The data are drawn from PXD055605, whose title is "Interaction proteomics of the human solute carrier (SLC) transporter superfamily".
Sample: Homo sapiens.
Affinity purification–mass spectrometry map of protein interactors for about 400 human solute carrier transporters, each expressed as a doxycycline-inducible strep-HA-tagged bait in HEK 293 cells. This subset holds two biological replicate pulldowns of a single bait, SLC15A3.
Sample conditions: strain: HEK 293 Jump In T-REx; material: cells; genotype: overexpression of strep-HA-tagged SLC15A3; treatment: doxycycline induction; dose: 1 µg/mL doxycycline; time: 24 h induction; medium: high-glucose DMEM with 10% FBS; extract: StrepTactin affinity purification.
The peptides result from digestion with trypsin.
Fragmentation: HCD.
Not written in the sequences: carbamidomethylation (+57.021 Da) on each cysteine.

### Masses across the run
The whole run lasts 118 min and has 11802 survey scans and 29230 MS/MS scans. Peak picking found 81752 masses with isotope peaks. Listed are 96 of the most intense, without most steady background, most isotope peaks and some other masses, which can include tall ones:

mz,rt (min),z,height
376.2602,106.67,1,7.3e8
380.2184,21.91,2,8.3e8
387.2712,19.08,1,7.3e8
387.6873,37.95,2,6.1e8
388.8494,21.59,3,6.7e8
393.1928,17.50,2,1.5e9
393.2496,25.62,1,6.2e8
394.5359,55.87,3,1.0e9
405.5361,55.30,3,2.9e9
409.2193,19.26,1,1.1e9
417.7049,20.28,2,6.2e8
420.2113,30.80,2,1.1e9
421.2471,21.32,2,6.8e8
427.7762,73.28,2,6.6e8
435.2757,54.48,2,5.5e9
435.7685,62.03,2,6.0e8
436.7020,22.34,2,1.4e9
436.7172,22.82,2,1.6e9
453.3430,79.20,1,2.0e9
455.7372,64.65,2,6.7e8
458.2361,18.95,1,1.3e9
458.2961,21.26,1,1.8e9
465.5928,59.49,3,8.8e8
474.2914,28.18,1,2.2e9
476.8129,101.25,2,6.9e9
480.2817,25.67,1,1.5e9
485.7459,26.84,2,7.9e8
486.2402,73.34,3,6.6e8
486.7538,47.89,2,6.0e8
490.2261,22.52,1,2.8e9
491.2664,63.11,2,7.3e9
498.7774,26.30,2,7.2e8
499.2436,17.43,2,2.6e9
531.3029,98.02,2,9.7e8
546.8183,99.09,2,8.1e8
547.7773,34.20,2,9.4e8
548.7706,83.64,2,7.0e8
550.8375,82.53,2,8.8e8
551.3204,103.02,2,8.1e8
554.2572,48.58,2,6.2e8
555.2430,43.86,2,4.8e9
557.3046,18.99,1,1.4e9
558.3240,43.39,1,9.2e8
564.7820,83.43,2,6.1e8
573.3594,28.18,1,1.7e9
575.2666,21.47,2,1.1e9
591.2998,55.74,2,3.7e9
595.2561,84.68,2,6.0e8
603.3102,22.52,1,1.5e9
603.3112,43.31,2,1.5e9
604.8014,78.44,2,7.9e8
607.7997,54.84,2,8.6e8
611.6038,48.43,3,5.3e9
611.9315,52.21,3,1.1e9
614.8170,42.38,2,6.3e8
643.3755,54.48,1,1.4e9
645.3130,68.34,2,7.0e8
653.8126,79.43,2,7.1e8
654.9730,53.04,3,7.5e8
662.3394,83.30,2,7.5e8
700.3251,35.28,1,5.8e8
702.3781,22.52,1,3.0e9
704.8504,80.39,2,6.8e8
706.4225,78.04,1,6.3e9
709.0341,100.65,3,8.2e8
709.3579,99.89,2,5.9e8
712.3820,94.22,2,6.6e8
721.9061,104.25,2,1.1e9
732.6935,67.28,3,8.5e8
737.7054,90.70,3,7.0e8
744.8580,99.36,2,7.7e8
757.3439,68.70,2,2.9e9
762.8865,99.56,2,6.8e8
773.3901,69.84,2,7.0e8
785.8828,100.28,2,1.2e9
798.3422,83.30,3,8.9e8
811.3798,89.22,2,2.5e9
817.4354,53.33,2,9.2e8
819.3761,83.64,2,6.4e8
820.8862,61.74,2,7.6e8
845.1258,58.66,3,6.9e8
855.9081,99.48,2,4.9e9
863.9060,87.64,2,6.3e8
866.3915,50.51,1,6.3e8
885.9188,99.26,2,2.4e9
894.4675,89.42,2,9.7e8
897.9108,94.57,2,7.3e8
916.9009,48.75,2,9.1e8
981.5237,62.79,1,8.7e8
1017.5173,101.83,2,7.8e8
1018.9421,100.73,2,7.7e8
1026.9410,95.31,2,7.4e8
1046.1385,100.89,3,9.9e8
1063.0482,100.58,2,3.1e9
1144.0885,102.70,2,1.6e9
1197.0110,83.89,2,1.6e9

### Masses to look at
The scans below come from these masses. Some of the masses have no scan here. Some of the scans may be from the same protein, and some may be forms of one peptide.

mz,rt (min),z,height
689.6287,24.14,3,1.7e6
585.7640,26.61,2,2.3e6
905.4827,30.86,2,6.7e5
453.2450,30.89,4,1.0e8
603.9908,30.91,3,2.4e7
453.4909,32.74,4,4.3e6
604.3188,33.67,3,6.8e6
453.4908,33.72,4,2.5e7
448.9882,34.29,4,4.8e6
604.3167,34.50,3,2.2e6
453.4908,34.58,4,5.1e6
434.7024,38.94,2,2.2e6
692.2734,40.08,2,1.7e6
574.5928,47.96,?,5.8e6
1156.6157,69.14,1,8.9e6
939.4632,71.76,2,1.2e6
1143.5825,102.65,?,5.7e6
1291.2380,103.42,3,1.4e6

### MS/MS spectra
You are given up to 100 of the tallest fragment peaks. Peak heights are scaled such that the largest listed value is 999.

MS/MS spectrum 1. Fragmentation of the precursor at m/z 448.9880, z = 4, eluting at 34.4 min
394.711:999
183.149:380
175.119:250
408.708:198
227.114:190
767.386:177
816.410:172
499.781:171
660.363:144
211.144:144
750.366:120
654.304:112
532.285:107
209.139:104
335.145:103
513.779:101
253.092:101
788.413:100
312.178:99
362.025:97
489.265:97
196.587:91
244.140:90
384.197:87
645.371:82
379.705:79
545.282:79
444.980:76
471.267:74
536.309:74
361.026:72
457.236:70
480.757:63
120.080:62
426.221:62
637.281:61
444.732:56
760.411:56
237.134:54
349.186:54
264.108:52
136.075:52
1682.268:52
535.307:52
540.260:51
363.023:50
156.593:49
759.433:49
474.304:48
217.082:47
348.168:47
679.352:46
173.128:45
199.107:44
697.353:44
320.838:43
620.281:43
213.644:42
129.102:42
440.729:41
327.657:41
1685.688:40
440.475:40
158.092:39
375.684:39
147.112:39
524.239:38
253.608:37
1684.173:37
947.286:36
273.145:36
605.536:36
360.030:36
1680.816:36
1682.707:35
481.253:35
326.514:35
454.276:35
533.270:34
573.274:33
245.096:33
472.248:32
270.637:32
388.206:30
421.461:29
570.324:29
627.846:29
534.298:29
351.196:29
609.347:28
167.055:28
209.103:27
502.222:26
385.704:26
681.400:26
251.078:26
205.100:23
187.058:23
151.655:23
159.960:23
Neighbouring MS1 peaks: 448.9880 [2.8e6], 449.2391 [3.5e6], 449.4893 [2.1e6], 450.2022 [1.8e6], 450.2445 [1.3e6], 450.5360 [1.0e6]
Candidate: SRPLAN(-17.03)GHPILNNNHR [fair]
Protein: Ceramide synthase 2 (CERS2, Q96G23), if the peptide is right
Assignments: {"156.593": "y2^2+", "158.092": "y1-17", "175.119": "y1", "205.100": "y3-17^2+", "227.114": "b2-17", "244.140": "b2", "270.637": "y4^2+", "312.178": "y2", "326.514": "y8^3+", "327.657": "y5^2+", "375.684": "y6-17^2+", "384.197": "y6^2+", "388.206": "y14^4+", "408.708": "b8^2+", "426.221": "y3", "444.732": "precursor-17^4+", "444.980": "precursor-17^4+ M+1", "454.276": "b4", "457.236": "b9^2+", "480.757": "y8-17^2+", "489.265": "y8^2+", "513.779": "b10^2+", "540.260": "y4", "570.324": "b11^2+", "573.274": "internal PLAN(-17.03)GH", "637.281": "y5-17", "654.304": "y5", "679.352": "b7", "750.366": "y6-17", "767.386": "y6", "788.413": "a8", "816.410": "b8"}

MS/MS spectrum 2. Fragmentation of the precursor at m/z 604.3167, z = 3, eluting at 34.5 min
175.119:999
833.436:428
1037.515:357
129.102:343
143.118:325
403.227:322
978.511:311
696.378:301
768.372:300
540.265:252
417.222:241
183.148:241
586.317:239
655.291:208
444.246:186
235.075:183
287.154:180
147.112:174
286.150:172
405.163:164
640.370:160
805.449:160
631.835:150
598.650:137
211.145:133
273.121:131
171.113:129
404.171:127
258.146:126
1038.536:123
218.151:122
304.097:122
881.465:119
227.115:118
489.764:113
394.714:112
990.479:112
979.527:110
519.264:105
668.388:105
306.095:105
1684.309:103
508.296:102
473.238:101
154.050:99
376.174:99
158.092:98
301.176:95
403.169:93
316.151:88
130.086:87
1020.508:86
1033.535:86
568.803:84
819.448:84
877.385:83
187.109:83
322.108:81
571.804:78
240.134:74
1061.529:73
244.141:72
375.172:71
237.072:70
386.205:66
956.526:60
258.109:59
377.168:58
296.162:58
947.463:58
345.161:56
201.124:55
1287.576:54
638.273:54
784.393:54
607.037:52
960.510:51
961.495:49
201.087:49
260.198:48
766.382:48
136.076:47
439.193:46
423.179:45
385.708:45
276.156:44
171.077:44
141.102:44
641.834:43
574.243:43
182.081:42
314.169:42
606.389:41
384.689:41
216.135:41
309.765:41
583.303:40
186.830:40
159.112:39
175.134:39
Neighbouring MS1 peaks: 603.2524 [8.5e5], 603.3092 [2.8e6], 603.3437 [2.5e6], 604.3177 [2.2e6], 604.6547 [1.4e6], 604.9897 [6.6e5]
Candidate: SRPLANGHPILN(+0.98)NNHR [good]
Protein: Ceramide synthase 2 (CERS2, Q96G23)
Assignments: {"158.092": "y1-17", "175.119": "y1", "227.115": "b2-17", "244.141": "b2", "376.174": "y6-17^2+", "384.689": "y6^2+", "417.222": "b8^2+", "489.764": "y8^2+", "540.265": "y4", "598.650": "precursor-17^3+", "638.273": "y5-17", "655.291": "y5", "668.388": "a7", "696.378": "b7", "768.372": "y6", "833.436": "b8", "881.465": "y7", "961.495": "y8-17", "978.511": "y8"}

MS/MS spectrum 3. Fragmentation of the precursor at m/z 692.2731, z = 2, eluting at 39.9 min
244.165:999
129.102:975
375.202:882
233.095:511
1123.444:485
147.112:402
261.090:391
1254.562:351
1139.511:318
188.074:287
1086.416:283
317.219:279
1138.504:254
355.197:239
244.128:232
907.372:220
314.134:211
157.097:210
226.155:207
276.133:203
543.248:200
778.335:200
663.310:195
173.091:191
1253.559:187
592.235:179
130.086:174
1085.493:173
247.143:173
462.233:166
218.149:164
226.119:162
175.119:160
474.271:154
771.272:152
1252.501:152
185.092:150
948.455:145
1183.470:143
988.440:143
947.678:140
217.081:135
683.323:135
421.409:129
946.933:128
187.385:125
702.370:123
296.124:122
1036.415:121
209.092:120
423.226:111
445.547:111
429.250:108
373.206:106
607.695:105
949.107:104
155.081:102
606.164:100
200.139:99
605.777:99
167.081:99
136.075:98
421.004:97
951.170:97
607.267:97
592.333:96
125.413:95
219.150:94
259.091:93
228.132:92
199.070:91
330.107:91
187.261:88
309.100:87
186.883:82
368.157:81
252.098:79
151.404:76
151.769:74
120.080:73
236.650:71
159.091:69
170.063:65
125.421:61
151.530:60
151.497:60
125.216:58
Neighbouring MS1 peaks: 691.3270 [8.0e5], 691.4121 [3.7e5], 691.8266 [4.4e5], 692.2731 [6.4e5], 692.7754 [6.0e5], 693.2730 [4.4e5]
Candidate: MESEEDSNWEK [firm]
Protein: Golgi phosphoprotein 3-like (GOLPH3L, Q9H4A5)
Assignments: {"129.102": "y1-18", "130.086": "y1-17", "147.112": "y1", "159.091": "Imm-W", "233.095": "a2", "261.090": "b2", "330.107": "b3-18", "462.233": "y3", "663.310": "y5", "778.335": "y6", "907.372": "y7", "1036.415": "y8", "1123.444": "y9", "1252.501": "y10"}

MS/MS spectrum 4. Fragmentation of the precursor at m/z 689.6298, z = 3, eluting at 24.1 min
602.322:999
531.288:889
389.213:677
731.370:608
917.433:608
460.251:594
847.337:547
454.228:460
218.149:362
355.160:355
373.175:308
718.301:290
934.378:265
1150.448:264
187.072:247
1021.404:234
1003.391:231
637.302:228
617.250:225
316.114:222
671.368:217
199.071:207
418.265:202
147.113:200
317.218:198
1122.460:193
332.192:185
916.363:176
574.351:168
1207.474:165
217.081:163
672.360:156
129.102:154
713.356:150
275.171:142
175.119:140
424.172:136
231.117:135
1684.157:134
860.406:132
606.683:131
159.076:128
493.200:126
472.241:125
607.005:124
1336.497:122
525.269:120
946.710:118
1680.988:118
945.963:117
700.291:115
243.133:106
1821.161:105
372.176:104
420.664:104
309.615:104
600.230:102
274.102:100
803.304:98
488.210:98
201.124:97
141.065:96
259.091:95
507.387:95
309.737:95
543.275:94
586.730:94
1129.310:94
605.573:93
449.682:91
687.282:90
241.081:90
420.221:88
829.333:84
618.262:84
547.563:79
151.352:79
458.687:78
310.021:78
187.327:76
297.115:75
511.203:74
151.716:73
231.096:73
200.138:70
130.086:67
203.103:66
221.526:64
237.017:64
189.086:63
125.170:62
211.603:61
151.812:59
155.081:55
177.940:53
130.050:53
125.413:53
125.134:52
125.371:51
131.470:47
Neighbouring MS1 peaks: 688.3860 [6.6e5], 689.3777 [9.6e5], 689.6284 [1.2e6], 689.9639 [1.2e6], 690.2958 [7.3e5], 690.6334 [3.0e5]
Candidate: SDREETESSEGEEAAAGGGAK [firm]
Protein: Ceramide synthase 2 (CERS2, Q96G23)
Assignments: {"129.102": "y1-18", "130.086": "y1-17", "147.113": "y1", "159.076": "internal EG-28", "187.072": "internal EG", "189.086": "internal ES-28", "199.071": "internal ES-18", "200.138": "y2-18", "201.124": "y2-17", "203.103": "internal ET-28", "217.081": "internal ES", "218.149": "y2", "231.096": "internal ET", "241.081": "internal EE-18", "259.091": "internal EE", "274.102": "internal SEG", "275.171": "y3", "316.114": "internal EGE", "332.192": "y4", "389.213": "y5", "424.172": "b7^2+", "458.687": "b8-18^2+", "460.251": "y6", "488.210": "b4", "511.203": "b9^2+", "531.288": "y7", "600.230": "b5-17", "602.322": "y8", "617.250": "b5", "700.291": "b6-18", "713.356": "y9-18", "718.301": "b6", "731.370": "y9", "829.333": "b7-18", "847.337": "b7", "860.406": "y10", "916.363": "b8-18", "917.433": "y11", "934.378": "b8", "1003.391": "b9-18", "1021.404": "b9", "1150.448": "b10", "1207.474": "b11", "1336.497": "b12"}

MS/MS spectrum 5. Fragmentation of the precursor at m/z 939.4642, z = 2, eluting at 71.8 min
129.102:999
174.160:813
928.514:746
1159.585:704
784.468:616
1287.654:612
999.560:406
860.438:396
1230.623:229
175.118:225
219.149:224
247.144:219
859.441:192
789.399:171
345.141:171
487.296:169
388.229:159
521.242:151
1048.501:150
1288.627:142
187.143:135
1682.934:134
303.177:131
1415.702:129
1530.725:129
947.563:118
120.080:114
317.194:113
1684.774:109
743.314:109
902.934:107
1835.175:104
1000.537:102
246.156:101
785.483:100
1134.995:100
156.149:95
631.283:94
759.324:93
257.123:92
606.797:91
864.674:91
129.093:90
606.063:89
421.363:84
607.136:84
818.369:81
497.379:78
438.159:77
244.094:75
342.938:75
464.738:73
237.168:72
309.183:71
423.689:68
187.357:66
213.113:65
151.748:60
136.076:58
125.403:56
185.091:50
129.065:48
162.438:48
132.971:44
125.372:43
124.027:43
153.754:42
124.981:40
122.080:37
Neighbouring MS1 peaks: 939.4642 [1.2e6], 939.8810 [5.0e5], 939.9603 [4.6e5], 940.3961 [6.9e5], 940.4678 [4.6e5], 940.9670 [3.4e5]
Candidate: FVTDQGACAGSPSLVAAAR [firm]
Protein: Phospholipid phosphatase-related protein type 2 (PLPPR2, Q96GM1)
Assignments: {"120.080": "Imm-F", "129.065": "internal GA", "175.118": "y1", "185.091": "internal SP", "219.149": "a2", "244.094": "internal DQ", "246.156": "y2", "247.144": "b2", "257.123": "internal QGA", "317.194": "y3", "345.141": "internal TDQ", "388.229": "y4", "487.296": "y5", "784.468": "y8", "928.514": "y10", "999.560": "y11", "1159.585": "y12", "1230.623": "y13", "1287.654": "y14", "1415.702": "y15", "1530.725": "y16"}

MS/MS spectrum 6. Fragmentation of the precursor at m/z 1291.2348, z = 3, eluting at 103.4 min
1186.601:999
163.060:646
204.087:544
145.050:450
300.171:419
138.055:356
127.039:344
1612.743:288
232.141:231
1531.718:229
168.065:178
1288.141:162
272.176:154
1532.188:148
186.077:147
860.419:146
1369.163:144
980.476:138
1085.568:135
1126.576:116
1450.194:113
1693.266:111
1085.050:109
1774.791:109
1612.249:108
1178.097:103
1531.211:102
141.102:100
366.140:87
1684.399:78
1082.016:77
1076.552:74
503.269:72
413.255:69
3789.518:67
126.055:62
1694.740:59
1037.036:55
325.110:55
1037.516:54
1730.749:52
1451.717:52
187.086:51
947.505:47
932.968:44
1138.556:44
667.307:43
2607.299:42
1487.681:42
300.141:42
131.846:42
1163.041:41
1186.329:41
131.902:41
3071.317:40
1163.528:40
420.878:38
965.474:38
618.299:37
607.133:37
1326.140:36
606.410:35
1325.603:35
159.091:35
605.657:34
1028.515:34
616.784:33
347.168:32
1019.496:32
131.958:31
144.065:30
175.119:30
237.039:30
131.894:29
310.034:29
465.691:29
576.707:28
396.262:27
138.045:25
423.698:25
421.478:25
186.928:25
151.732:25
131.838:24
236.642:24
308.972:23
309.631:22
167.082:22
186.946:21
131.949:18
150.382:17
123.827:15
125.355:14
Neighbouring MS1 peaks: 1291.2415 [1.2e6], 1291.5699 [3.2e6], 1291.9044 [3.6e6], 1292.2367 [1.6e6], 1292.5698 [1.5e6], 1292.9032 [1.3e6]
Candidate: LWLPVN(+1702.58)LTWADLEDRDGR [good]
Protein: Ceramide synthase 2 (CERS2, Q96G23)
Assignments: {"138.055": "ox HexNAc fragment", "144.065": "ox HexNAc fragment", "159.091": "Imm-W", "168.065": "ox HexNAc-2H2O", "175.119": "y1", "186.077": "ox HexNAc-H2O", "204.087": "ox HexNAc", "232.141": "y2", "272.176": "a2", "300.171": "b2", "347.168": "y3", "366.140": "ox HexHexNAc", "413.255": "b3", "503.269": "y4", "616.784": "y10^2+", "618.299": "y5", "667.307": "y11^2+", "860.419": "y7", "1028.515": "y17^2+", "1085.050": "Y0^2+", "1186.601": "Y1^2+", "1288.141": "Y2^2+", "1369.163": "Y3^2+", "1450.194": "Y4^2+", "1531.211": "Y5^2+", "1531.718": "Y5^2+ M+1"}

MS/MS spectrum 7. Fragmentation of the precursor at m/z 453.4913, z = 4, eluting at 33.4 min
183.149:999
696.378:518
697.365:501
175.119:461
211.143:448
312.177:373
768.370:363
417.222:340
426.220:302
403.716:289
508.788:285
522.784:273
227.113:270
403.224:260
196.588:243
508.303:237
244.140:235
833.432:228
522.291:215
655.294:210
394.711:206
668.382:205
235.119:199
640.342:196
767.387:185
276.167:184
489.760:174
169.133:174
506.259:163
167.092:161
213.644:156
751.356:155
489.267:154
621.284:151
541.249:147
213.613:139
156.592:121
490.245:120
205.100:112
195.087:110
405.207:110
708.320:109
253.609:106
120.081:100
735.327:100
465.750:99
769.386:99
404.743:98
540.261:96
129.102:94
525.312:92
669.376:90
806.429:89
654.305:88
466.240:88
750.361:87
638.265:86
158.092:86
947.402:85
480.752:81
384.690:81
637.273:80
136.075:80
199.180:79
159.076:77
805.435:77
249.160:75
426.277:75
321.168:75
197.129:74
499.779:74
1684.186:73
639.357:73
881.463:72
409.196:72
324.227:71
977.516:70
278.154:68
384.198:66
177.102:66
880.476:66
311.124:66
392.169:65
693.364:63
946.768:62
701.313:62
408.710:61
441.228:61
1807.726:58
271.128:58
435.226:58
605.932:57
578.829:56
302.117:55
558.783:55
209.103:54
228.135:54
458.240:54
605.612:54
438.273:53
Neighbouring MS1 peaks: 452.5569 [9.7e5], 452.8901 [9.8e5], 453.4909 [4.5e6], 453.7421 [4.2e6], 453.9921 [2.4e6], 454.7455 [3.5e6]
The same neutral mass as scan 2, at another charge. A modification may sit on another residue here, which would move the fragments between the two sites. The peaks in common include scan 2's b8, b8^2+, y1, y5, y6, y6^2+, y7 and y8^2+.
Candidate: SRPLANGHPILNN(+0.98)NHR [good]
Protein: Ceramide synthase 2 (CERS2, Q96G23)
Assignments: {"156.592": "y2^2+", "158.092": "y1-17", "175.119": "y1", "205.100": "y3-17^2+", "213.613": "y3^2+", "227.113": "b2-17", "244.140": "b2", "271.128": "y4^2+", "312.177": "y2", "324.227": "internal PIL", "384.690": "y6^2+", "408.710": "b8-17^2+", "409.196": "y3-17", "417.222": "b8^2+", "426.220": "y3", "438.273": "internal PILN", "441.228": "y7^2+", "465.750": "b9^2+", "489.760": "y8^2+", "522.291": "b10^2+", "525.312": "b5", "541.249": "y4", "578.829": "b11^2+", "638.265": "y5-17", "639.357": "b6", "655.294": "y5", "668.382": "a7", "693.364": "b13^2+", "696.378": "b7", "751.356": "y6-17", "768.370": "y6", "833.432": "b8", "881.463": "y7"}

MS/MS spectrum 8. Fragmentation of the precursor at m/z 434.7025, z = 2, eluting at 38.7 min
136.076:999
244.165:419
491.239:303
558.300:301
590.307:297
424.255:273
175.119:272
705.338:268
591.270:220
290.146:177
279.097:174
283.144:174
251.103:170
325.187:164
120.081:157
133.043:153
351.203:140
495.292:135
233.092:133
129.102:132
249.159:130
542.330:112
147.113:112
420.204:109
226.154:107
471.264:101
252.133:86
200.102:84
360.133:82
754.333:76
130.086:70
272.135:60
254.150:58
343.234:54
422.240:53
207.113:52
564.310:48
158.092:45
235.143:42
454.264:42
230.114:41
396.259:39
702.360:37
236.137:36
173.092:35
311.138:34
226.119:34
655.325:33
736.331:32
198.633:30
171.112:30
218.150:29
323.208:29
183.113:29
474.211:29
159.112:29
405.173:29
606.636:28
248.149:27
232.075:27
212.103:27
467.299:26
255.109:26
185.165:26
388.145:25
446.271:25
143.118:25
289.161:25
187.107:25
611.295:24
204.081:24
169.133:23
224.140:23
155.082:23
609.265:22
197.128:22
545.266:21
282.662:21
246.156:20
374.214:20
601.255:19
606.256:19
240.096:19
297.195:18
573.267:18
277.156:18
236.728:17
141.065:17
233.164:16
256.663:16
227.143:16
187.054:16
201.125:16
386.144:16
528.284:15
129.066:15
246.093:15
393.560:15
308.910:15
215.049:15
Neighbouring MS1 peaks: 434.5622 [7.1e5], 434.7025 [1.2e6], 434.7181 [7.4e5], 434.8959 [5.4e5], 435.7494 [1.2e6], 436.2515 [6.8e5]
Candidate: YDVAMNR [firm]
Protein: Golgi phosphoprotein 3-like (GOLPH3L, Q9H4A5)
Assignments: {"136.076": "Imm-Y", "158.092": "y1-17", "175.119": "y1", "251.103": "a2", "272.135": "y2-17", "279.097": "b2", "289.161": "y2", "420.204": "y3", "474.211": "y4-17", "491.239": "y4", "590.307": "y5", "705.338": "y6"}

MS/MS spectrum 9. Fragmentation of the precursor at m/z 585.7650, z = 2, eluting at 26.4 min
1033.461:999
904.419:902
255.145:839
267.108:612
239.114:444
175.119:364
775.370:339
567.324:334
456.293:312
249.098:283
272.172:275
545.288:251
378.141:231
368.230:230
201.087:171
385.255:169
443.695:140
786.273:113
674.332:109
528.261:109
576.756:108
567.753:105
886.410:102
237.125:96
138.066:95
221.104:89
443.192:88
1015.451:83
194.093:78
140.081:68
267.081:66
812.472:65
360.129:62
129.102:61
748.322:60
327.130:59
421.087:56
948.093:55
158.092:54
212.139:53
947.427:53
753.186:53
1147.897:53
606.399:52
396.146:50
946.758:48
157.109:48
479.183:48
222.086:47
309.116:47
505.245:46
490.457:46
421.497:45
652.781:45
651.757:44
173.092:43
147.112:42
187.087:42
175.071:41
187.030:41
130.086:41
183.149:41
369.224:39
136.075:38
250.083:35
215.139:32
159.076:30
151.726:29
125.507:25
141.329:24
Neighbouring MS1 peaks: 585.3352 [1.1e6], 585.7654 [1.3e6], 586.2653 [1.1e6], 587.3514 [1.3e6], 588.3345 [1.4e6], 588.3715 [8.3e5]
Candidate: HEETECPLR [firm]
Protein: TRAF-type zinc finger domain-containing protein 1 (TRAFD1, O14545)
Assignments: {"157.109": "y1-18", "158.092": "y1-17", "175.119": "y1", "239.114": "a2", "249.098": "b2-18", "267.108": "b2", "368.230": "y3-17", "378.141": "b3-18", "385.255": "y3", "396.146": "b3", "479.183": "b4-18", "528.261": "y4-17", "545.288": "y4", "576.756": "precursor-18^2+", "674.332": "y5", "775.370": "y6", "786.273": "b6", "886.410": "y7-18", "904.419": "y7", "1015.451": "y8-18", "1033.461": "y8"}

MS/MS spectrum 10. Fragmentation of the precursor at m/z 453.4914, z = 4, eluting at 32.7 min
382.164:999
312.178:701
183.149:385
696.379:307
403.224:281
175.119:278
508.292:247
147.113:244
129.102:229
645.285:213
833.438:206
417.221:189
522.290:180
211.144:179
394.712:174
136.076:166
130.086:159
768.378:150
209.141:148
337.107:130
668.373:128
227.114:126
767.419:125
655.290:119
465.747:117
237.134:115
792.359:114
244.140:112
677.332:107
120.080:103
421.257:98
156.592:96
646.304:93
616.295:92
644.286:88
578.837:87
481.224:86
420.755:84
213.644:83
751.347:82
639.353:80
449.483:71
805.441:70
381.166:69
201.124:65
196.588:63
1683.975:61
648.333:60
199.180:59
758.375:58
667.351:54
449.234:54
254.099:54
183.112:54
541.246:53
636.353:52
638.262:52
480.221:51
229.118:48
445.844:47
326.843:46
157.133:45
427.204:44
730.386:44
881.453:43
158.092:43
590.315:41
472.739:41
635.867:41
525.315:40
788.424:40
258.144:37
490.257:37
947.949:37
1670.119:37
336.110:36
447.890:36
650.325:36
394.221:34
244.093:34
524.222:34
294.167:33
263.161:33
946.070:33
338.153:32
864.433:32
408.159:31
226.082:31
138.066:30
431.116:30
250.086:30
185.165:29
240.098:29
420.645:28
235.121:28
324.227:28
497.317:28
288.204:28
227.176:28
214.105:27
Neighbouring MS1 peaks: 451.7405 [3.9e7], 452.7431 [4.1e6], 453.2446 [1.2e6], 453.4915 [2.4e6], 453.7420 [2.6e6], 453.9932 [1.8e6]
Same precursor as scan 7. A modification may sit on another residue here, which would move the fragments between the two sites. Recurring here: that scan's b11^2+, y1, y2, y2^2+, y4, y5, y6 and y7.
Candidate: SRPLANGHPILNNN(+0.98)HR [firm]
Protein: Ceramide synthase 2 (CERS2, Q96G23)
Assignments: {"156.592": "y2^2+", "158.092": "y1-17", "175.119": "y1", "214.105": "y3^2+", "227.114": "b2-17", "244.140": "b2", "263.161": "b5^2+", "294.167": "y2-18", "312.178": "y2", "324.227": "internal PIL", "326.843": "y8^3+", "417.221": "b8^2+", "427.204": "y3", "449.234": "precursor-17^4+", "449.483": "precursor-17^4+ M+1", "465.747": "b9^2+", "497.317": "a5", "508.292": "b5-17", "522.290": "b10^2+", "524.222": "y4-17", "525.315": "b5", "541.246": "y4", "578.837": "b11^2+", "638.262": "y5-17", "639.353": "b6", "655.290": "y5", "696.379": "b7", "751.347": "y6-17", "768.378": "y6", "805.441": "a8", "833.438": "b8", "864.433": "y7-17", "881.453": "y7"}

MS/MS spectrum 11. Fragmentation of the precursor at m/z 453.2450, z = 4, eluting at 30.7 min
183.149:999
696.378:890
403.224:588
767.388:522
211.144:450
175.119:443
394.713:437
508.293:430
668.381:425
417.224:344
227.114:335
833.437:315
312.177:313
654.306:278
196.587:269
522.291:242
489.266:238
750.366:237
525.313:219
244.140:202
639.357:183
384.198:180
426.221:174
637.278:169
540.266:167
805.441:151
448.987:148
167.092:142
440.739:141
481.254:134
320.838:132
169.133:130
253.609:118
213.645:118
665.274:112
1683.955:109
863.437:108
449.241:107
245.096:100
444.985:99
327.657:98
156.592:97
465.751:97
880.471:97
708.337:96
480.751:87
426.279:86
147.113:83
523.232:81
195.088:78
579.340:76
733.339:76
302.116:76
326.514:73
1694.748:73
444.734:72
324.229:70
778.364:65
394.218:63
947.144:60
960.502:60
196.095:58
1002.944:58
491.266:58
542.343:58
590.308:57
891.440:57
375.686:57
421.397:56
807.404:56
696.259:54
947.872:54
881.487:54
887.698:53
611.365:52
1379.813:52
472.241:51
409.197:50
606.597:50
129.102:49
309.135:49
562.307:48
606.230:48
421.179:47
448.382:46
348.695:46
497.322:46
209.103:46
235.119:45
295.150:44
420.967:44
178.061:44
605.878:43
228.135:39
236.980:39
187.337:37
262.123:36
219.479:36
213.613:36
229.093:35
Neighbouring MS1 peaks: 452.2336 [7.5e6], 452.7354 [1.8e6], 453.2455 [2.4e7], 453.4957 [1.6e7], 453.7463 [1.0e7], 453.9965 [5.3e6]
Compared with scan 2, this peptide measures about 0.98 Da lighter. Recurring here: scan 2's b2, b7, b8, b8^2+, y1 and y4. Moved by the same mass, divided by the ion's charge: that scan's y5 to 654.306, y6 to 767.388, y6^2+ to 384.198, y7 to 880.471, y8^2+ to 489.266.
Candidate: SRPLANGHPILNNNHR [firm]
Protein: Ceramide synthase 2 (CERS2, Q96G23)
Assignments: {"156.592": "y2^2+", "167.092": "internal GH-28", "175.119": "y1", "183.149": "internal PL-28", "195.088": "internal GH", "211.144": "internal PL", "213.613": "y3^2+", "227.114": "b2-17", "228.135": "internal LN", "229.093": "internal NN", "235.119": "internal HP", "244.140": "b2", "262.123": "y4-17^2+", "295.150": "y2-17", "312.177": "y2", "324.229": "internal PIL", "326.514": "y8^3+", "327.657": "y5^2+", "348.695": "b7^2+", "375.686": "y6-17^2+", "384.198": "y6^2+", "409.197": "y3-17", "417.224": "b8^2+", "426.221": "y3", "440.739": "y7^2+", "448.987": "precursor-17^4+", "449.241": "precursor-17^4+ M+1", "465.751": "b9^2+", "480.751": "y8-17^2+", "489.266": "y8^2+", "497.322": "a5", "508.293": "b5-17", "522.291": "b10^2+", "523.232": "y4-17", "525.313": "b5", "540.266": "y4", "590.308": "internal PLANGH", "611.365": "a6", "637.278": "y5-17", "639.357": "b6", "654.306": "y5", "668.381": "a7", "696.378": "b7", "750.366": "y6-17", "767.388": "y6", "805.441": "a8", "833.437": "b8", "880.471": "y7", "960.502": "y8-17"}

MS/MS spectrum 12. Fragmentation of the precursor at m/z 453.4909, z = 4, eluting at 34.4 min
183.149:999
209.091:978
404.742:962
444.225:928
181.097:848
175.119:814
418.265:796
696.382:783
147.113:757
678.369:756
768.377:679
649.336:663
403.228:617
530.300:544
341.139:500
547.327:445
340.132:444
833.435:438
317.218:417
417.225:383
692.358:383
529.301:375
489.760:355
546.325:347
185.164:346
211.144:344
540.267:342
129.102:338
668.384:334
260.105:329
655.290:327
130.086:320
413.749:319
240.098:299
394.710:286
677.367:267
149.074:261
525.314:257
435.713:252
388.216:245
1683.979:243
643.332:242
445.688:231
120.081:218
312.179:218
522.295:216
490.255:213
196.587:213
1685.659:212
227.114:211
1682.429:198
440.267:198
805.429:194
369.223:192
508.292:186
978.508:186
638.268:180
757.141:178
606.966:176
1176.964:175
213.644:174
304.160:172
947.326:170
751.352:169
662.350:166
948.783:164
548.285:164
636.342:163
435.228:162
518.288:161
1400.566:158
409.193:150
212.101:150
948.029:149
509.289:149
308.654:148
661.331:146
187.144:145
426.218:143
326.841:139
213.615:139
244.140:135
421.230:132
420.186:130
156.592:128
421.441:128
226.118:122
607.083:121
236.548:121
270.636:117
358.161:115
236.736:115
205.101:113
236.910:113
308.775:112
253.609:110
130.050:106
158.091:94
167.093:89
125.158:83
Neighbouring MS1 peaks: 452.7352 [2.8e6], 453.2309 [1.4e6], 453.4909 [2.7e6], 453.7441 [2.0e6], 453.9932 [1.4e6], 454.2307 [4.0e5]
The same precursor as scan 7. A modification may sit on another residue here, which would move the fragments between the two sites. Recurring here: that scan's y1, y2, y2^2+, y3, y3^2+, y5, y6 and y8^2+.
Candidate: SRPLANGHPILN(+0.98)NNHR [firm]
Protein: Ceramide synthase 2 (CERS2, Q96G23)
Assignments: {"156.592": "y2^2+", "158.091": "y1-17", "175.119": "y1", "205.101": "y3-17^2+", "213.615": "y3^2+", "227.114": "b2-17", "244.140": "b2", "270.636": "y4^2+", "312.179": "y2", "326.841": "y8^3+", "409.193": "y3-17", "417.225": "b8^2+", "426.218": "y3", "489.760": "y8^2+", "508.292": "b5-17", "522.295": "b10^2+", "525.314": "b5", "540.267": "y4", "636.342": "b12^2+", "638.268": "y5-17", "655.290": "y5", "668.384": "a7", "678.369": "b7-18", "696.382": "b7", "751.352": "y6-17", "768.377": "y6", "833.435": "b8", "978.508": "y8"}

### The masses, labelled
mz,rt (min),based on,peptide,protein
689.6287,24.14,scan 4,SDREETESSEGEEAAAGGGAK,CERS2
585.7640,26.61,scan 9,HEETECPLR,TRAFD1
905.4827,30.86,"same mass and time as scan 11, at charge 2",SRPLANGHPILNNNHR,CERS2
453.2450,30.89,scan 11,SRPLANGHPILNNNHR,CERS2
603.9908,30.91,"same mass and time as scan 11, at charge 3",SRPLANGHPILNNNHR,CERS2
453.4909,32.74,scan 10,SRPLANGHPILNNN(+0.98)HR,CERS2
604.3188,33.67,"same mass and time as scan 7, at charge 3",SRPLANGHPILNN(+0.98)NHR,CERS2
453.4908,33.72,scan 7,SRPLANGHPILNN(+0.98)NHR,CERS2
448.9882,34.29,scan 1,SRPLAN(-17.03)GHPILNNNHR (uncertain),"CERS2, if the peptide is right"
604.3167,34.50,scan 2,SRPLANGHPILN(+0.98)NNHR,CERS2
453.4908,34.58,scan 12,SRPLANGHPILN(+0.98)NNHR,CERS2
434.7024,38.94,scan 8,YDVAMNR,GOLPH3L
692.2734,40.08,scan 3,MESEEDSNWEK,GOLPH3L
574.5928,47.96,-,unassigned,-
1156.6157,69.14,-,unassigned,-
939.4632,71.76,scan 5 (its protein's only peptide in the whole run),FVTDQGACAGSPSLVAAAR,PLPPR2 (rests on one peptide)
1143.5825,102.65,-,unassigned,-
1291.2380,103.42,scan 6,LWLPVN(+1702.58)LTWADLEDRDGR,CERS2

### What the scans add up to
- Scans 2, 4, 6, 7, 10, 11 and 12: 3 peptides of Ceramide synthase 2 (CERS2, Q96G23). These scans cover residues 14-31 and 341-377 of its 380 residues. Scan 1 may belong here too.
- Scans 3 and 8: 2 peptides of Golgi phosphoprotein 3-like (GOLPH3L, Q9H4A5). These scans cover residues 21-31 and 247-253 of its 285 residues.